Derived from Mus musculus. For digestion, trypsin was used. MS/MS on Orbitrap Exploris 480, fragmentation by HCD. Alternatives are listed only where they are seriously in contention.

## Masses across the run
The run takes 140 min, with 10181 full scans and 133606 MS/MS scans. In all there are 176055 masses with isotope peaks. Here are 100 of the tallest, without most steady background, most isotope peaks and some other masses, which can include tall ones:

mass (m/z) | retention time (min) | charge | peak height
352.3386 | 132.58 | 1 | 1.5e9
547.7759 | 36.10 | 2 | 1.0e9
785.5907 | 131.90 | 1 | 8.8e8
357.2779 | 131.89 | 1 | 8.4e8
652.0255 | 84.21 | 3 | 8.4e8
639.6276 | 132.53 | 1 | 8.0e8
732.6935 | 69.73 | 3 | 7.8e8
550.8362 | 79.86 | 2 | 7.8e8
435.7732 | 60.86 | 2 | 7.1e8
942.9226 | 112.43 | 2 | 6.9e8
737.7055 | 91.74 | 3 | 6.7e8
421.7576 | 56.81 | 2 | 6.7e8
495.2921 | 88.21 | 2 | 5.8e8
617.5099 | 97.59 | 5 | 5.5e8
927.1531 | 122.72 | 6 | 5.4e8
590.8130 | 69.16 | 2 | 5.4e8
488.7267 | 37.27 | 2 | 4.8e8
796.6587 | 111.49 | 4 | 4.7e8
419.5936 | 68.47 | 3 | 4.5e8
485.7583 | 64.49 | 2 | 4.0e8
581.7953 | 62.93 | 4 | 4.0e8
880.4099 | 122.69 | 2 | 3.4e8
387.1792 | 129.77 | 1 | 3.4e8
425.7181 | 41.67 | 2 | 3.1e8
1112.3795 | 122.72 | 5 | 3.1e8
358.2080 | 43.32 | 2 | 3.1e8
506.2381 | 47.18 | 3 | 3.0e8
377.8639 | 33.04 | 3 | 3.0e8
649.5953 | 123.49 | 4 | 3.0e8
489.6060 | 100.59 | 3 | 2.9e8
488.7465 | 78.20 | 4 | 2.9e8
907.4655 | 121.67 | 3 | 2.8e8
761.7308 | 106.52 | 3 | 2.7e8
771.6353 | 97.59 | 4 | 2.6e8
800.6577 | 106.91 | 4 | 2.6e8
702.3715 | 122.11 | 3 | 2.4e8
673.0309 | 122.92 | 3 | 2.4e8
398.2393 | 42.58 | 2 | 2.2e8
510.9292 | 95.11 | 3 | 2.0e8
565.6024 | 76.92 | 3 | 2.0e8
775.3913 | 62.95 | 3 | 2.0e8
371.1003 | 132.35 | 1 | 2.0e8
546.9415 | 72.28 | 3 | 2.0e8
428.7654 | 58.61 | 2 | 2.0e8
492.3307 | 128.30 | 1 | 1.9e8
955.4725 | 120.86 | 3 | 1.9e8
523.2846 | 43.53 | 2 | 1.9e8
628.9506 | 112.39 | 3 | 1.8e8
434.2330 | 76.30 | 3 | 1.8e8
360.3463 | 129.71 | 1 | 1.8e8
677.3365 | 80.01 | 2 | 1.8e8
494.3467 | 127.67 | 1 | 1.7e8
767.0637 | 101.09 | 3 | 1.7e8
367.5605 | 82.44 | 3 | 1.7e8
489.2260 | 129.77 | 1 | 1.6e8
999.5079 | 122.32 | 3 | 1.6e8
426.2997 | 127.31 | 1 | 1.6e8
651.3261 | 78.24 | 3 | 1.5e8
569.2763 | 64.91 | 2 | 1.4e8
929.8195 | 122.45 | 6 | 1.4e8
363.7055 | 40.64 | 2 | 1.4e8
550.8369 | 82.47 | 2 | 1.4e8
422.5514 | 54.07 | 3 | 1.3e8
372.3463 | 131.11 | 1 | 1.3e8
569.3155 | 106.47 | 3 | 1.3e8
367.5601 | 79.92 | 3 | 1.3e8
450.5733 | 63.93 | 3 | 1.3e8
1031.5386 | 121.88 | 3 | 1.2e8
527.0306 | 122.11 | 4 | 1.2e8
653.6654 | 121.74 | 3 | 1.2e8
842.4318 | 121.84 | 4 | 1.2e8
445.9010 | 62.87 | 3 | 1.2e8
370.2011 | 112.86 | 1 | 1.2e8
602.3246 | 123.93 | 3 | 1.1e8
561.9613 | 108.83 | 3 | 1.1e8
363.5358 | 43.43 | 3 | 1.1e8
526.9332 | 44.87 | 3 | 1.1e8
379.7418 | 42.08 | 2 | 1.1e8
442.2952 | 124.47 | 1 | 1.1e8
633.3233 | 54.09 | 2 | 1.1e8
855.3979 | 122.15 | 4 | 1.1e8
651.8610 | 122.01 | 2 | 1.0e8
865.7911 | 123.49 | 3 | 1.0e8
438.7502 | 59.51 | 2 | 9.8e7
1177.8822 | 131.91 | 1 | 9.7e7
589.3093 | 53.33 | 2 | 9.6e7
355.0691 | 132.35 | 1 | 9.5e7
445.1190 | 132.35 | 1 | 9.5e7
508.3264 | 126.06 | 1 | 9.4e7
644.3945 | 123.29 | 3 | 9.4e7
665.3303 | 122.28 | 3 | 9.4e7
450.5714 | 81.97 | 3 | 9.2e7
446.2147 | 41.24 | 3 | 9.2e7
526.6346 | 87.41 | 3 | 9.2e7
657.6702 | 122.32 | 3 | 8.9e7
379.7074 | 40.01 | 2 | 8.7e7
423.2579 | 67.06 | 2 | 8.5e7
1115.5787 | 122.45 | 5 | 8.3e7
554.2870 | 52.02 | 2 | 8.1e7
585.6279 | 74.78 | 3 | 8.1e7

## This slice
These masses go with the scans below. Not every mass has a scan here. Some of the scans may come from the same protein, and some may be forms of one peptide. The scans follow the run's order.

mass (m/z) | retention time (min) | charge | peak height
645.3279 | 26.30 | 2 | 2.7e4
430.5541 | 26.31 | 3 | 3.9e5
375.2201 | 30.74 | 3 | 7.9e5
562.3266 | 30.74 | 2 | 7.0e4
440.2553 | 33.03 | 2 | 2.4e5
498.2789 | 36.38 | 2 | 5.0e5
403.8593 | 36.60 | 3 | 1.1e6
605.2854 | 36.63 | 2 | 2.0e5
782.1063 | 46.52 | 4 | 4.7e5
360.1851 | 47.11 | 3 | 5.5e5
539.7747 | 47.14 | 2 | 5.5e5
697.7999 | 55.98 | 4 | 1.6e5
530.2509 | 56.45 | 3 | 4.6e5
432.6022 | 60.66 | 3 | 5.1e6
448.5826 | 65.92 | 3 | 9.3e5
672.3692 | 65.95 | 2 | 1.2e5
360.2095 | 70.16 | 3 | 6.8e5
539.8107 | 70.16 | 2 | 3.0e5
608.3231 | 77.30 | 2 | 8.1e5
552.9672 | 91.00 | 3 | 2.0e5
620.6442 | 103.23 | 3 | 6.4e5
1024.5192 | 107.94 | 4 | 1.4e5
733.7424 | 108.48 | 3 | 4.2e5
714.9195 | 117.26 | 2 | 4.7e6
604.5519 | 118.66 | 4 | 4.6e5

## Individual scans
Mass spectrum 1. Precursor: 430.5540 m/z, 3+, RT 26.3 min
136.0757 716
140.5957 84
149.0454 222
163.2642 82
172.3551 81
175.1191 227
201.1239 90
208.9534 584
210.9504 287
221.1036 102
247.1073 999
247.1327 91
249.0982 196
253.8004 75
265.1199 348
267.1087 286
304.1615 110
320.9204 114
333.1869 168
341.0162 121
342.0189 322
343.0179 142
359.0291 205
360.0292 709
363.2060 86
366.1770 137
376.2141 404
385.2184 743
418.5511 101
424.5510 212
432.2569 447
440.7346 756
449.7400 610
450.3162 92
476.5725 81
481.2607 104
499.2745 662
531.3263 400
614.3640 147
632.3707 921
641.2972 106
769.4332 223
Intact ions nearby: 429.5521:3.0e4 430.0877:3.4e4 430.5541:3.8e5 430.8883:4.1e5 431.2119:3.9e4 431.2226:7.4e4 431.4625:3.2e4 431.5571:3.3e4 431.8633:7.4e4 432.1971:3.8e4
Proposed peptide: EYVEHTVKER (confident)
Protein: DnaJ homolog subfamily C member 8 (Dnajc8, Q6NZB0)
What each peak is: 136.0757 -> immonium Y, 175.1191 -> y1, 201.1239 -> internal TV, 249.0982 -> internal EH-H2O, 265.1199 -> a2, 267.1087 -> internal EH, 304.1615 -> y2, 333.1869 -> y8^3, 366.1770 -> internal VEH, 376.2141 -> y6-H2O^2, 385.2184 -> y6^2, 424.5510 -> p-H2O^3, 432.2569 -> y3, 440.7346 -> y7-H2O^2, 449.7400 -> y7^2, 499.2745 -> y8^2, 531.3263 -> y4, 614.3640 -> y5-H2O, 632.3707 -> y5, 769.4332 -> y6

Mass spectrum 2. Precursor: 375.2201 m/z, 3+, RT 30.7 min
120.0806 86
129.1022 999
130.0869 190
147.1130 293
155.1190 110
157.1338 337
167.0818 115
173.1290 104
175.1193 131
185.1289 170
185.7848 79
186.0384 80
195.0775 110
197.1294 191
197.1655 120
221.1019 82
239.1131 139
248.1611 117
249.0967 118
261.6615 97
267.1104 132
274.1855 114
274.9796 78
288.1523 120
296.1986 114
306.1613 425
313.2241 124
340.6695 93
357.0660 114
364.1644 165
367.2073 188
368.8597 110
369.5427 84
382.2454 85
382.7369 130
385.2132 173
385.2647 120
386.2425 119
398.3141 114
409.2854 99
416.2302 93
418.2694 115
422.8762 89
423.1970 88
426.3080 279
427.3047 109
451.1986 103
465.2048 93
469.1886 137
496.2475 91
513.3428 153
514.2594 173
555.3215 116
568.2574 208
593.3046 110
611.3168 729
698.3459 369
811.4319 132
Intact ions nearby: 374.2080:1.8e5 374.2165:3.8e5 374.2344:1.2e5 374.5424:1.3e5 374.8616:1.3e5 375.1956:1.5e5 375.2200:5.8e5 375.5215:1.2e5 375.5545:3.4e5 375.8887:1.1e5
Proposed peptide: KLALSPEHTK (confident)
Protein: Neutrophil cytosol factor 2 (Ncf2, O70145)
What each peak is: 129.1022 -> y1-H2O, 130.0869 -> y1-NH3, 147.1130 -> y1, 157.1338 -> internal LA-CO, 185.1289 -> internal LA, 221.1019 -> internal HT-H2O, 239.1131 -> internal HT, 248.1611 -> y2, 249.0967 -> internal EH-H2O, 267.1104 -> internal EH, 296.1986 -> b3-NH3, 306.1613 -> y5^2, 313.2241 -> b3, 340.6695 -> y6-H2O^2, 364.1644 -> internal PEH, 367.2073 -> y3-H2O, 369.5427 -> p-NH3^3, 398.3141 -> a4, 409.2854 -> b4-NH3, 426.3080 -> b4, 496.2475 -> y4-H2O, 513.3428 -> b5, 514.2594 -> y4, 593.3046 -> y5-H2O, 611.3168 -> y5, 698.3459 -> y6, 811.4319 -> y7

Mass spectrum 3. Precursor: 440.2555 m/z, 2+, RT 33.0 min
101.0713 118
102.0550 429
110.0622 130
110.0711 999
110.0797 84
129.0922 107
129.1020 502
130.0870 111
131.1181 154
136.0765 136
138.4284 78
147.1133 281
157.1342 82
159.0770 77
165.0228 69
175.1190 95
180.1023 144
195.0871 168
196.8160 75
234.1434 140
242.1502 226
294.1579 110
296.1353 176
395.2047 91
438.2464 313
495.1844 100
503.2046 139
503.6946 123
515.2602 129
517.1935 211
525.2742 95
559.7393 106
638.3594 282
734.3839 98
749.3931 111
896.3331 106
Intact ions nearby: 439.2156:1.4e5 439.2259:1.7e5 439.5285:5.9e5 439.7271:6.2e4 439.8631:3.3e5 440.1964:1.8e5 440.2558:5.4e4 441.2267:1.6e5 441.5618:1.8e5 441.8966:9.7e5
Proposed peptide: LQLSPGHK (confident)
Protein: Neutrophil cytosol factor 2 (Ncf2, O70145)
What each peak is: 101.0713 -> immonium Q, 110.0711 -> immonium H, 129.1020 -> y1-H2O, 130.0870 -> y1-NH3, 147.1133 -> y1, 242.1502 -> b2, 438.2464 -> y4, 525.2742 -> y5, 638.3594 -> y6, 749.3931 -> y7-NH3

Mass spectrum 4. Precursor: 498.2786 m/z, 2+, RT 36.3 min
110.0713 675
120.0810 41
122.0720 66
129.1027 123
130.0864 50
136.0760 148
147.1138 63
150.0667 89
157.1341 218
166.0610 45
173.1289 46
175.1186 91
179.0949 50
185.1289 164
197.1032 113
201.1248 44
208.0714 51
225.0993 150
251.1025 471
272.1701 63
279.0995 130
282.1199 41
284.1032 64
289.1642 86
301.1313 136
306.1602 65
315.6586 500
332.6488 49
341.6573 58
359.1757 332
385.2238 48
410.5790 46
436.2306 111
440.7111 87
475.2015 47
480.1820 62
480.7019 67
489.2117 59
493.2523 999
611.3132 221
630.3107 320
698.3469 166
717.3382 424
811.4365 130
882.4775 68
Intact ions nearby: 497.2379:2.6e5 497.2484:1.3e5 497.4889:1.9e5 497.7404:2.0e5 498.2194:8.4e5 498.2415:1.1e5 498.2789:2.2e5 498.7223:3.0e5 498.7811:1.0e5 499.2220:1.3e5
Relative to scan 2, the neutral mass is about 128.10 Da lighter. Shared peaks include that scan's y1, y5, y5^2, y6 and y7. Shifted by that mass: scan 2's b3 to 185.1289 (b2 here).
Proposed peptide: LALSPEHTK (confident)
Protein: Neutrophil cytosol factor 2 (Ncf2, O70145)
What each peak is: 110.0713 -> immonium H, 129.1027 -> y1-H2O, 130.0864 -> y1-NH3, 147.1138 -> y1, 157.1341 -> a2, 185.1289 -> b2, 306.1602 -> y5^2, 385.2238 -> y3, 611.3132 -> y5, 698.3469 -> y6, 811.4365 -> y7, 882.4775 -> y8
Probable second peptide in the scan: DYSHGFGGR (2+, m/z 498.22): 175.1186 -> y1, 279.0995 -> b2, 289.1642 -> y3, 436.2306 -> y4, 493.2523 -> y5, 630.3107 -> y6

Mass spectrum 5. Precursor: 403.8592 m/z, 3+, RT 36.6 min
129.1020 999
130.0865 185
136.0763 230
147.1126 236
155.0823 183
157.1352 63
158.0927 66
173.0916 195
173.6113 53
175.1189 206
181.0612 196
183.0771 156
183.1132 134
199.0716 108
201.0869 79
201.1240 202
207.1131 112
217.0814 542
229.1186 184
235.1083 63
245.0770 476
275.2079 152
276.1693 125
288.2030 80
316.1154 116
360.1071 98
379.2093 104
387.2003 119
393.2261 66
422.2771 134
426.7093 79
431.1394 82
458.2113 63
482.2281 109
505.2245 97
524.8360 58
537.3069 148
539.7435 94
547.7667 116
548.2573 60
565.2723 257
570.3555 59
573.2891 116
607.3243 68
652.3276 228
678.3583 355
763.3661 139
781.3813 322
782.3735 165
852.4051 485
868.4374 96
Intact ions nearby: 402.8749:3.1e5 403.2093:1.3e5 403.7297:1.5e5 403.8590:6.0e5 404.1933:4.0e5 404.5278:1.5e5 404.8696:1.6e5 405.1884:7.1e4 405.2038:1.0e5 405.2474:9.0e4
Proposed peptide: LDEAEDDFKK (confident)
Protein: DnaJ homolog subfamily C member 3 (Dnajc3, Q91YW3)
What each peak is: 129.1020 -> y1-H2O, 130.0865 -> y1-NH3, 147.1126 -> y1, 201.1240 -> a2, 229.1186 -> b2, 275.2079 -> y2, 316.1154 -> internal DEA, 360.1071 -> internal EDD, 422.2771 -> y3, 426.7093 -> y7^2, 431.1394 -> internal AEDD, 482.2281 -> y8-H2O^2, 537.3069 -> y4, 539.7435 -> y9-H2O^2, 652.3276 -> y5, 763.3661 -> y6-H2O, 781.3813 -> y6, 852.4051 -> y7

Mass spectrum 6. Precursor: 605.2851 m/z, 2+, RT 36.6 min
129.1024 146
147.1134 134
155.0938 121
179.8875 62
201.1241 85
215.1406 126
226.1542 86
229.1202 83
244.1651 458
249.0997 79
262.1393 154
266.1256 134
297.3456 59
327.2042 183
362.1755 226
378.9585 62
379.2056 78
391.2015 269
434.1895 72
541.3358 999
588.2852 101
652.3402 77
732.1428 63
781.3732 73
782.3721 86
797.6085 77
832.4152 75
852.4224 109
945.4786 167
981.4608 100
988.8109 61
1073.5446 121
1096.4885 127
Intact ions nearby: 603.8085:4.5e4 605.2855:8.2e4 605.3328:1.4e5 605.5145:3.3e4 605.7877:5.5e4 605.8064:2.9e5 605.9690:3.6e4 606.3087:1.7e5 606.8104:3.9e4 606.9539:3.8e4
The same neutral mass as scan 5, at another charge and at about the same time. Recurring here: scan 5's b2, y1, y5, y6 and y7.
Proposed peptide: LDEAEDDFKK (confident)
Protein: DnaJ homolog subfamily C member 3 (Dnajc3, Q91YW3)
What each peak is: 129.1024 -> y1-H2O, 147.1134 -> y1, 201.1241 -> a2, 229.1202 -> b2, 652.3402 -> y5, 781.3732 -> y6, 852.4224 -> y7, 981.4608 -> y8, 1096.4885 -> y9

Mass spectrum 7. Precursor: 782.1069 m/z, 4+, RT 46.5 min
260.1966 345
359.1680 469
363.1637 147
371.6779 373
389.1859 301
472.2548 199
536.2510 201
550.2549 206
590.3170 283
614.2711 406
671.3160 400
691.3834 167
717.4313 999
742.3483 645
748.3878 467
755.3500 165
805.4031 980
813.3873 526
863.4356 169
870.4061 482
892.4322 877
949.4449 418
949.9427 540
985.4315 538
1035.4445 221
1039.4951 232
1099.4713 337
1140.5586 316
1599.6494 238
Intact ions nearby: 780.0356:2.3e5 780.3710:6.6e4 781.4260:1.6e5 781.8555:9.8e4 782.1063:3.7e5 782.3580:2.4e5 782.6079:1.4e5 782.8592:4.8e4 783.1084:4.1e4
Proposed peptide: no reliable match

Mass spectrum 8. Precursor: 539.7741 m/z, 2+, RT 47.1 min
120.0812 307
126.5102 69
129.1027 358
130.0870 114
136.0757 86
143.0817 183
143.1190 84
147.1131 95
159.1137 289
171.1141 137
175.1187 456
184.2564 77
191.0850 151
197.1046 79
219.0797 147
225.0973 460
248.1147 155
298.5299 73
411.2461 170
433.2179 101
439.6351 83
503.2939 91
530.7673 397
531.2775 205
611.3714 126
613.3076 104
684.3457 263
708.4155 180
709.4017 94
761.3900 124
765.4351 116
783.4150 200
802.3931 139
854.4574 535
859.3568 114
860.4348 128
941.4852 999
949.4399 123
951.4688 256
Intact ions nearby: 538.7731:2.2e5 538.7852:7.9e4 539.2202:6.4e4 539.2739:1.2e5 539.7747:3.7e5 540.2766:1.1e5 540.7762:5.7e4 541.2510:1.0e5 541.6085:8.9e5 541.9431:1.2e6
Proposed peptide: HSAVAYFQR (confident)
Protein: Neutrophil cytosol factor 2 (Ncf2, O70145)
What each peak is: 120.0812 -> immonium F, 136.0757 -> immonium Y, 143.1190 -> internal AV-CO, 171.1141 -> internal AV, 175.1187 -> y1, 197.1046 -> a2, 225.0973 -> b2, 433.2179 -> y3-NH3, 530.7673 -> p-H2O^2, 613.3076 -> y4, 684.3457 -> y5, 783.4150 -> y6, 854.4574 -> y7, 941.4852 -> y8

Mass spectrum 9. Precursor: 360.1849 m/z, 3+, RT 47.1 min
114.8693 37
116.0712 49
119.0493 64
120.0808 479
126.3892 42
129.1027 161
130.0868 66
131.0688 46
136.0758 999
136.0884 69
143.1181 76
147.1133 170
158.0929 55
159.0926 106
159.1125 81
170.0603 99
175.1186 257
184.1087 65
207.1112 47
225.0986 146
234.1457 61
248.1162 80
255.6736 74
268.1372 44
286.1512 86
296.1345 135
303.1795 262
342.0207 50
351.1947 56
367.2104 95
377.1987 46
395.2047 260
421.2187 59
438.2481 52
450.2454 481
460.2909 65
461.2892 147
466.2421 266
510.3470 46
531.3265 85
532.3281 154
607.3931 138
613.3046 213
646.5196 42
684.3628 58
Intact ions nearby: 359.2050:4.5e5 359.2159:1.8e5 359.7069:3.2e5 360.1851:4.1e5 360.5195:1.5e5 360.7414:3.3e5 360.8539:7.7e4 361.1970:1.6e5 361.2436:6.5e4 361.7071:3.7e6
Same neutral mass as scan 8, at another charge and at about the same time. The peaks in common include that scan's b2, y1 and y4.
Proposed peptide: HSAVAYFQR (confident)
Protein: Neutrophil cytosol factor 2 (Ncf2, O70145)
What each peak is: 120.0808 -> immonium F, 136.0758 -> immonium Y, 158.0929 -> y1-NH3, 175.1186 -> y1, 225.0986 -> b2, 268.1372 -> a3, 286.1512 -> y2-NH3, 296.1345 -> b3, 303.1795 -> y2, 367.2104 -> a4, 377.1987 -> b4-H2O, 395.2047 -> b4, 438.2481 -> a5, 450.2454 -> y3, 466.2421 -> b5, 613.3046 -> y4

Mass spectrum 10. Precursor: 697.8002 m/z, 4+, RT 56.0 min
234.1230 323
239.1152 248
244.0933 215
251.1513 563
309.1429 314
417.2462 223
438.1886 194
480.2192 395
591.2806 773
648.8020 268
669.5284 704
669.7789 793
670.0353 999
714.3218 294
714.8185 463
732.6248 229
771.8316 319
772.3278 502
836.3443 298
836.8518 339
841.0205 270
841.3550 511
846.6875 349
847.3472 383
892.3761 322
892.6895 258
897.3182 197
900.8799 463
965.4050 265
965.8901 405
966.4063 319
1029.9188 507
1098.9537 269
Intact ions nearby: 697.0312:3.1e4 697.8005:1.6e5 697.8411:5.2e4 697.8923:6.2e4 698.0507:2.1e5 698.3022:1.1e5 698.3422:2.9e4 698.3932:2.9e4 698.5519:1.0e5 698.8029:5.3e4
Proposed peptide: IHENVHEEEEDMDSYQDRDLER (confident)
Protein: Kinesin family member 13B (Kif13b, A0A286YCV9)
What each peak is: 251.1513 -> b2, 417.2462 -> y3, 480.2192 -> internal HENV, 591.2806 -> y9^2, 648.8020 -> y10^2, 669.5284 -> y21^4, 669.7789 -> y21^4 iso1, 670.0353 -> y21^4 iso2, 714.3218 -> y11^2, 714.8185 -> y11^2 iso1, 732.6248 -> y17^3, 771.8316 -> y12^2, 772.3278 -> y12^2 iso1, 836.3443 -> y13^2, 836.8518 -> y13^2 iso1, 846.6875 -> y20^3, 892.3761 -> y21^3, 900.8799 -> y14^2, 965.4050 -> y15^2, 1029.9188 -> y16^2

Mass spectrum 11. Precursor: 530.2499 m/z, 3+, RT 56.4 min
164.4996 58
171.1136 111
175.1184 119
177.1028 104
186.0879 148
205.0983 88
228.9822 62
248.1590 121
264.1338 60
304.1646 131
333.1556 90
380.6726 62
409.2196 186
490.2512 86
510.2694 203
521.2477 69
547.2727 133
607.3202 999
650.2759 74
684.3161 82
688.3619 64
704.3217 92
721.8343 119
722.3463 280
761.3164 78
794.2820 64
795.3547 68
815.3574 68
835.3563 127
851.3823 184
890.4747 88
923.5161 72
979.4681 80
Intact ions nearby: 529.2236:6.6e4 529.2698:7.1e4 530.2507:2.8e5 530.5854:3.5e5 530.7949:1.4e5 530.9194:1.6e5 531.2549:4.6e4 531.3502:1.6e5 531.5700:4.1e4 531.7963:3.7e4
Proposed peptide: FGQYNKEDPTSFR (confident)
Protein: Protein transport protein Sec23B (Sec23b, Q9D662)
What each peak is: 175.1184 -> y1, 177.1028 -> a2, 186.0879 -> internal GQ, 205.0983 -> b2, 304.1646 -> y5^2, 333.1556 -> b3, 409.2196 -> y3, 490.2512 -> y8^2, 510.2694 -> y4, 547.2727 -> y9^2, 607.3202 -> y5, 684.3161 -> y11-NH3^2, 722.3463 -> y6, 851.3823 -> y7, 979.4681 -> y8

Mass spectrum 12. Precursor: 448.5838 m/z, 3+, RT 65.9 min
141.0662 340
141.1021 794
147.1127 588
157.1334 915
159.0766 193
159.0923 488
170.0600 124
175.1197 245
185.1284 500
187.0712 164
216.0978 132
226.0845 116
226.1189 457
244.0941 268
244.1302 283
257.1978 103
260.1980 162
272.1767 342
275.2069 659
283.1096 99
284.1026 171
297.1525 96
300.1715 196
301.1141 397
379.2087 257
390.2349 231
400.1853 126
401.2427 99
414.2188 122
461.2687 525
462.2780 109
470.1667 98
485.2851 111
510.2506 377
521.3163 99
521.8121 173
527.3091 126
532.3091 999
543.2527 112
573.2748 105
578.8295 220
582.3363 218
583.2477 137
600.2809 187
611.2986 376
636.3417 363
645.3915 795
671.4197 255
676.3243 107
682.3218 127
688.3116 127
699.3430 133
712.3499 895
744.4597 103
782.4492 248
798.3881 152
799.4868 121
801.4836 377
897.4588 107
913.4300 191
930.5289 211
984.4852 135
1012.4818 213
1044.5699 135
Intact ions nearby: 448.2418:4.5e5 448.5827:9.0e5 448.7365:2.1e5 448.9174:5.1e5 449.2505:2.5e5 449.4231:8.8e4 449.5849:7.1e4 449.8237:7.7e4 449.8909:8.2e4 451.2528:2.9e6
Proposed peptide: LWNEGVLAADKK (confident)
Protein: Neutrophil cytosol factor 2 (Ncf2, O70145)
What each peak is: 147.1127 -> y1, 159.0923 -> immonium W, 257.1978 -> y2-H2O, 272.1767 -> a2, 275.2069 -> y2, 300.1715 -> b2, 301.1141 -> internal NEG, 390.2349 -> y3, 400.1853 -> internal NEGV, 401.2427 -> y8^2, 414.2188 -> b3, 461.2687 -> y4, 532.3091 -> y5, 543.2527 -> b4, 583.2477 -> b5-NH3, 600.2809 -> b5, 645.3915 -> y6, 682.3218 -> b6-NH3, 699.3430 -> b6, 744.4597 -> y7, 801.4836 -> y8, 930.5289 -> y9, 1044.5699 -> y10

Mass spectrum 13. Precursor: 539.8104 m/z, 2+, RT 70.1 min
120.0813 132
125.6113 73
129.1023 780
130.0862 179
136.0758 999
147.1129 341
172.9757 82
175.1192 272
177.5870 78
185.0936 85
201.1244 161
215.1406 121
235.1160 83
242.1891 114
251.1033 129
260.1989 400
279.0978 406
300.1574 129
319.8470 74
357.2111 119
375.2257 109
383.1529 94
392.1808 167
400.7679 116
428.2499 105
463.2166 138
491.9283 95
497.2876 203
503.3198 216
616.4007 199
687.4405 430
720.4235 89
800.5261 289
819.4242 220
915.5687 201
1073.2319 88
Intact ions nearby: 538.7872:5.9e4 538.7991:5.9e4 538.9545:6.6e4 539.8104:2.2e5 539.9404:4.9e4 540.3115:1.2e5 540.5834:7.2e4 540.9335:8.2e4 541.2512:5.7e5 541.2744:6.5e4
Proposed peptide: YDLAIKDLK (confident)
Protein: Neutrophil cytosol factor 2 (Ncf2, O70145)
What each peak is: 129.1023 -> y1-H2O, 130.0862 -> y1-NH3, 136.0758 -> immonium Y, 147.1129 -> y1, 251.1033 -> a2, 260.1989 -> y2, 279.0978 -> b2, 300.1574 -> internal DLA, 357.2111 -> y3-H2O, 375.2257 -> y3, 392.1808 -> b3, 400.7679 -> y7^2, 428.2499 -> internal AIKD, 463.2166 -> b4, 503.3198 -> y4, 616.4007 -> y5, 687.4405 -> y6, 800.5261 -> y7, 819.4242 -> b7, 915.5687 -> y8

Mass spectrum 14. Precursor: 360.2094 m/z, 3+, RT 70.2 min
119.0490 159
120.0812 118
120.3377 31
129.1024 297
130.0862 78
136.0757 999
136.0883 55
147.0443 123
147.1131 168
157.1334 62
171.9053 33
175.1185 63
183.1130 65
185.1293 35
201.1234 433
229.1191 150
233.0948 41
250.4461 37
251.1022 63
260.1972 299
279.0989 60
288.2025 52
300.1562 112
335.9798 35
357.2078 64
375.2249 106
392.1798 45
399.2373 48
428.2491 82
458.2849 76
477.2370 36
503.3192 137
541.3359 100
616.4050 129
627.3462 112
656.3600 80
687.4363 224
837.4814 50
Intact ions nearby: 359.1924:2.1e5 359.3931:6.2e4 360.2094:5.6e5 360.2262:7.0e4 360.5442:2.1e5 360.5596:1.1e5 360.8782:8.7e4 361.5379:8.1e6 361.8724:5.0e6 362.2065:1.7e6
The same neutral mass as scan 13, at another charge and at about the same time. Recurring here: that scan's b2, b3, y1, y2, y3, y4, y5 and y6.
Proposed peptide: YDLAIKDLK (confident)
Protein: Neutrophil cytosol factor 2 (Ncf2, O70145)
What each peak is: 129.1024 -> y1-H2O, 130.0862 -> y1-NH3, 136.0757 -> immonium Y, 147.1131 -> y1, 157.1334 -> internal LA-CO, 185.1293 -> internal LA, 201.1234 -> internal DL-CO, 229.1191 -> internal DL, 251.1022 -> a2, 260.1972 -> y2, 279.0989 -> b2, 300.1562 -> internal DLA, 375.2249 -> y3, 392.1798 -> b3, 428.2491 -> internal AIKD, 458.2849 -> y8^2, 503.3192 -> y4, 616.4050 -> y5, 687.4363 -> y6

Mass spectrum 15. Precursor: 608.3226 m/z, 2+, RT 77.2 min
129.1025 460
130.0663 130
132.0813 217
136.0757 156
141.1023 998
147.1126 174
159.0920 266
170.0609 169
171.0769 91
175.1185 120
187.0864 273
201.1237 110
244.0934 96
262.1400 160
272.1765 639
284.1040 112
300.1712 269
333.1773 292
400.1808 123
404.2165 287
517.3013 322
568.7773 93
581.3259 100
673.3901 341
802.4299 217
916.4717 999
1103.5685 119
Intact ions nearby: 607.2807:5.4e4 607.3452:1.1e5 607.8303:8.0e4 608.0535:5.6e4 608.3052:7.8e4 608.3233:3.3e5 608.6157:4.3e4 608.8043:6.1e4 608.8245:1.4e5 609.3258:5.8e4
Against scan 12, this peptide measures about 128.10 Da lighter. The peaks in common include that scan's b2 and y1. Moved by the same mass: that scan's y3 to 262.1400 (y2 here), y4 to 333.1773 (y3 here), y5 to 404.2165 (y4 here), y6 to 517.3013 (y5 here), y8 to 673.3901 (y7 here).
Proposed peptide: LWNEGVLAADK (confident)
Protein: Neutrophil cytosol factor 2 (Ncf2, O70145)
What each peak is: 129.1025 -> y1-H2O, 147.1126 -> y1, 159.0920 -> immonium W, 244.0934 -> internal NE, 262.1400 -> y2, 272.1765 -> a2, 300.1712 -> b2, 333.1773 -> y3, 400.1808 -> internal NEGV, 404.2165 -> y4, 517.3013 -> y5, 673.3901 -> y7, 802.4299 -> y8, 916.4717 -> y9

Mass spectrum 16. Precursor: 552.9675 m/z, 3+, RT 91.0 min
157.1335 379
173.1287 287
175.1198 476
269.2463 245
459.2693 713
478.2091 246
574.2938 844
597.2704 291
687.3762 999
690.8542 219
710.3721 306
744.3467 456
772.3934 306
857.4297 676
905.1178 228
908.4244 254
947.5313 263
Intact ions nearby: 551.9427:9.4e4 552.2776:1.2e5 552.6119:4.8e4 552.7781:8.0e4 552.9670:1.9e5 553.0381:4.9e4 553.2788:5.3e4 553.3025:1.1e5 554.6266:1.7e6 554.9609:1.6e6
Proposed peptide: LPAHYQFLLDQGVR (confident)
Protein: Dual specificity protein phosphatase 23 (Dusp23, Q6NT99)
What each peak is: 175.1198 -> y1, 459.2693 -> y4, 574.2938 -> y5, 687.3762 -> y6, 710.3721 -> b6, 744.3467 -> internal PAHYQF, 772.3934 -> y13^2, 857.4297 -> b7, 947.5313 -> y8

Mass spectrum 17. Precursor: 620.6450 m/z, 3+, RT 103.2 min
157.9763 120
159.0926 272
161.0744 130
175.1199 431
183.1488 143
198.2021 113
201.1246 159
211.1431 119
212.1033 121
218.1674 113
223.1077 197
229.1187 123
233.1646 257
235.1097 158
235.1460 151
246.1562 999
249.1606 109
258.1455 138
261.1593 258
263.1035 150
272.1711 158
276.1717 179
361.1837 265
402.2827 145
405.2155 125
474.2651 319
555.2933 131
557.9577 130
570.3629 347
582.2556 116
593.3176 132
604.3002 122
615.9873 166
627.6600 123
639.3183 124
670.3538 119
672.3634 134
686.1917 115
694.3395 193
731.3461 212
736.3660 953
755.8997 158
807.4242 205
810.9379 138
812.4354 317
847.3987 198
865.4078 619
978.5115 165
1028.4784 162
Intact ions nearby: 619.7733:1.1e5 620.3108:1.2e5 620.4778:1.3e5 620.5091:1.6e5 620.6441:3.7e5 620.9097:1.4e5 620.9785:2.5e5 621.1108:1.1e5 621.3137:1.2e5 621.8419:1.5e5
Proposed peptide: IFKELNSYEDFLDAR (confident)
Protein: Leucyl-cystinyl aminopeptidase (Lnpep, Q8C129)
What each peak is: 175.1199 -> y1, 201.1246 -> internal LD-CO, 229.1187 -> internal LD, 233.1646 -> a2, 235.1097 -> internal DF-CO, 246.1562 -> y2, 258.1455 -> internal KE, 261.1593 -> b2, 263.1035 -> internal DF, 276.1717 -> internal FK, 361.1837 -> y3, 405.2155 -> internal FKE, 474.2651 -> y4, 736.3660 -> y6, 847.3987 -> y7-H2O, 865.4078 -> y7, 1028.4784 -> y8

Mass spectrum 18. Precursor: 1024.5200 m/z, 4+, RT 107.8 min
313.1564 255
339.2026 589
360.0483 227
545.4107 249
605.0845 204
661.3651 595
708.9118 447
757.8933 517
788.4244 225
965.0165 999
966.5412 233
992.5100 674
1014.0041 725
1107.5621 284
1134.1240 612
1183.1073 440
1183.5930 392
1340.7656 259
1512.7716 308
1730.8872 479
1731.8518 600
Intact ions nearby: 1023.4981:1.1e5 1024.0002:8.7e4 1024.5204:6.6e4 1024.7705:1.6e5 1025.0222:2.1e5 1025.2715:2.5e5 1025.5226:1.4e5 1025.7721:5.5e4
Proposed peptide: ATVVASVVHQDNFSGFAPLQPQSAEPPPRPKT[Phospho]PEIFR (possible)
Protein: Neutrophil cytosol factor 2 (Ncf2, O70145), if the peptide is right
What each peak is: 339.2026 -> internal PLQ, 661.3651 -> y5, 708.9118 -> y12-H3PO4^2, 757.8933 -> y12^2, 965.0165 -> y17-H3PO4^2, 1014.0041 -> y17^2, 1107.5621 -> b11, 1134.1240 -> y20-H3PO4^2, 1183.1073 -> y20^2

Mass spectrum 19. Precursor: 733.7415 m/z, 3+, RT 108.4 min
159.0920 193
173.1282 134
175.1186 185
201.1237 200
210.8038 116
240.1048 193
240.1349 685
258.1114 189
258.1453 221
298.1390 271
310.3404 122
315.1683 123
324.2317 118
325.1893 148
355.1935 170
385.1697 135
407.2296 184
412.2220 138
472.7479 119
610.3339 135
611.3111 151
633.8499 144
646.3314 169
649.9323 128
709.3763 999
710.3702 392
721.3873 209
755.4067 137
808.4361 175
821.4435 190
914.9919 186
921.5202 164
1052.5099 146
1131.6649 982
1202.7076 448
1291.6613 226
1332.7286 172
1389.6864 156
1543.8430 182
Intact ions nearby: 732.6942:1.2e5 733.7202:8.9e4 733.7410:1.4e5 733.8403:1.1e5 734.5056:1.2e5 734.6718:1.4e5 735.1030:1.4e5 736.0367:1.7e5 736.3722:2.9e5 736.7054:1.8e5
Proposed peptide: GTVISPAELEAPILVPHTAQR (probable)
Protein: Vacuolar protein sorting-associated protein 52 homolog (Vps52, Q8C754)
What each peak is: 173.1282 -> internal TV-CO, 175.1186 -> y1, 201.1237 -> internal TV, 240.1349 -> b3-H2O, 258.1453 -> b3, 298.1390 -> internal PAE, 355.1935 -> y6^2, 385.1697 -> internal SPAE, 709.3763 -> y6, 755.4067 -> b8, 808.4361 -> y7, 914.9919 -> y17^2, 921.5202 -> y8, 1131.6649 -> y10, 1202.7076 -> y11

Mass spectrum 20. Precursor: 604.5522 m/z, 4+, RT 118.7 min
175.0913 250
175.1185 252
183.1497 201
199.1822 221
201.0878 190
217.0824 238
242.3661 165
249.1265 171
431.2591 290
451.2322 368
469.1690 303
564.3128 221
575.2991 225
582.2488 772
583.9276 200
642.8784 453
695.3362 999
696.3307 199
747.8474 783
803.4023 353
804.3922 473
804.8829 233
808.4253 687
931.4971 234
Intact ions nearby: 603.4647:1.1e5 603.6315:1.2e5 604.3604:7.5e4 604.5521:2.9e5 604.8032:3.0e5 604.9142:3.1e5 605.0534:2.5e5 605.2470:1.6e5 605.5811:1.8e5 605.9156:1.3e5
Proposed peptide: DSHELLLLSEESMKDAWGQVK (probable)
Protein: Neutrophil cytosol factor 2 (Ncf2, O70145)
What each peak is: 217.0824 -> internal SE, 431.2591 -> y4, 469.1690 -> b4, 575.2991 -> y10^2, 582.2488 -> b5, 695.3362 -> b6, 747.8474 -> y13^2, 803.4023 -> y7, 804.3922 -> y14^2, 808.4253 -> b7, 931.4971 -> y8

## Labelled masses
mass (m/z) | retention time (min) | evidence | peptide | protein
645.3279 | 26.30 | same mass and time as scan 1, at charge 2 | EYVEHTVKER | Dnajc8
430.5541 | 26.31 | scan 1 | EYVEHTVKER | Dnajc8
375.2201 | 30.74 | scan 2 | KLALSPEHTK | Ncf2
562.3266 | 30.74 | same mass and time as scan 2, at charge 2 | KLALSPEHTK | Ncf2
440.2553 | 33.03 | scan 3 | LQLSPGHK | Ncf2
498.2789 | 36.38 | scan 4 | LALSPEHTK | Ncf2
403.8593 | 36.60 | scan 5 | LDEAEDDFKK | Dnajc3
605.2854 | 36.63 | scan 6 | LDEAEDDFKK | Dnajc3
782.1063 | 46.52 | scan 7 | not assigned | -
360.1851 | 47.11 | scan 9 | HSAVAYFQR | Ncf2
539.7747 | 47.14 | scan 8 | HSAVAYFQR | Ncf2
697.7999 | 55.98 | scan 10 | IHENVHEEEEDMDSYQDRDLER | Kif13b
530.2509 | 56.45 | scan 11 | FGQYNKEDPTSFR | Sec23b
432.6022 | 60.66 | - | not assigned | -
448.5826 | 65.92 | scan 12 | LWNEGVLAADKK | Ncf2
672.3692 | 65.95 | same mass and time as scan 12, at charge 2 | LWNEGVLAADKK | Ncf2
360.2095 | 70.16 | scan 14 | YDLAIKDLK | Ncf2
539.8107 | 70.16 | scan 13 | YDLAIKDLK | Ncf2
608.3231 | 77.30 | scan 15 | LWNEGVLAADK | Ncf2
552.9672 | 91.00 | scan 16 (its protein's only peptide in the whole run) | LPAHYQFLLDQGVR | Dusp23 (rests on one peptide)
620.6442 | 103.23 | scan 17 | IFKELNSYEDFLDAR | Lnpep
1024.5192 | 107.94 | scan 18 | ATVVASVVHQDNFSGFAPLQPQSAEPPPRPKT[Phospho]PEIFR (uncertain) | Ncf2, if the peptide is right
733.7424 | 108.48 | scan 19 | GTVISPAELEAPILVPHTAQR | Vps52
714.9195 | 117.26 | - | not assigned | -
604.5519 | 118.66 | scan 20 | DSHELLLLSEESMKDAWGQVK | Ncf2

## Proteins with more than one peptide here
- Scans 2, 3, 4, 8, 9, 12, 13, 14, 15 and 20: 8 peptides of Neutrophil cytosol factor 2 (Ncf2, O70145). These scans cover residues 9-20, 69-77, 87-95, 329-336, 381-390 and 397-417 of its 525 residues. Scan 18 may belong here too.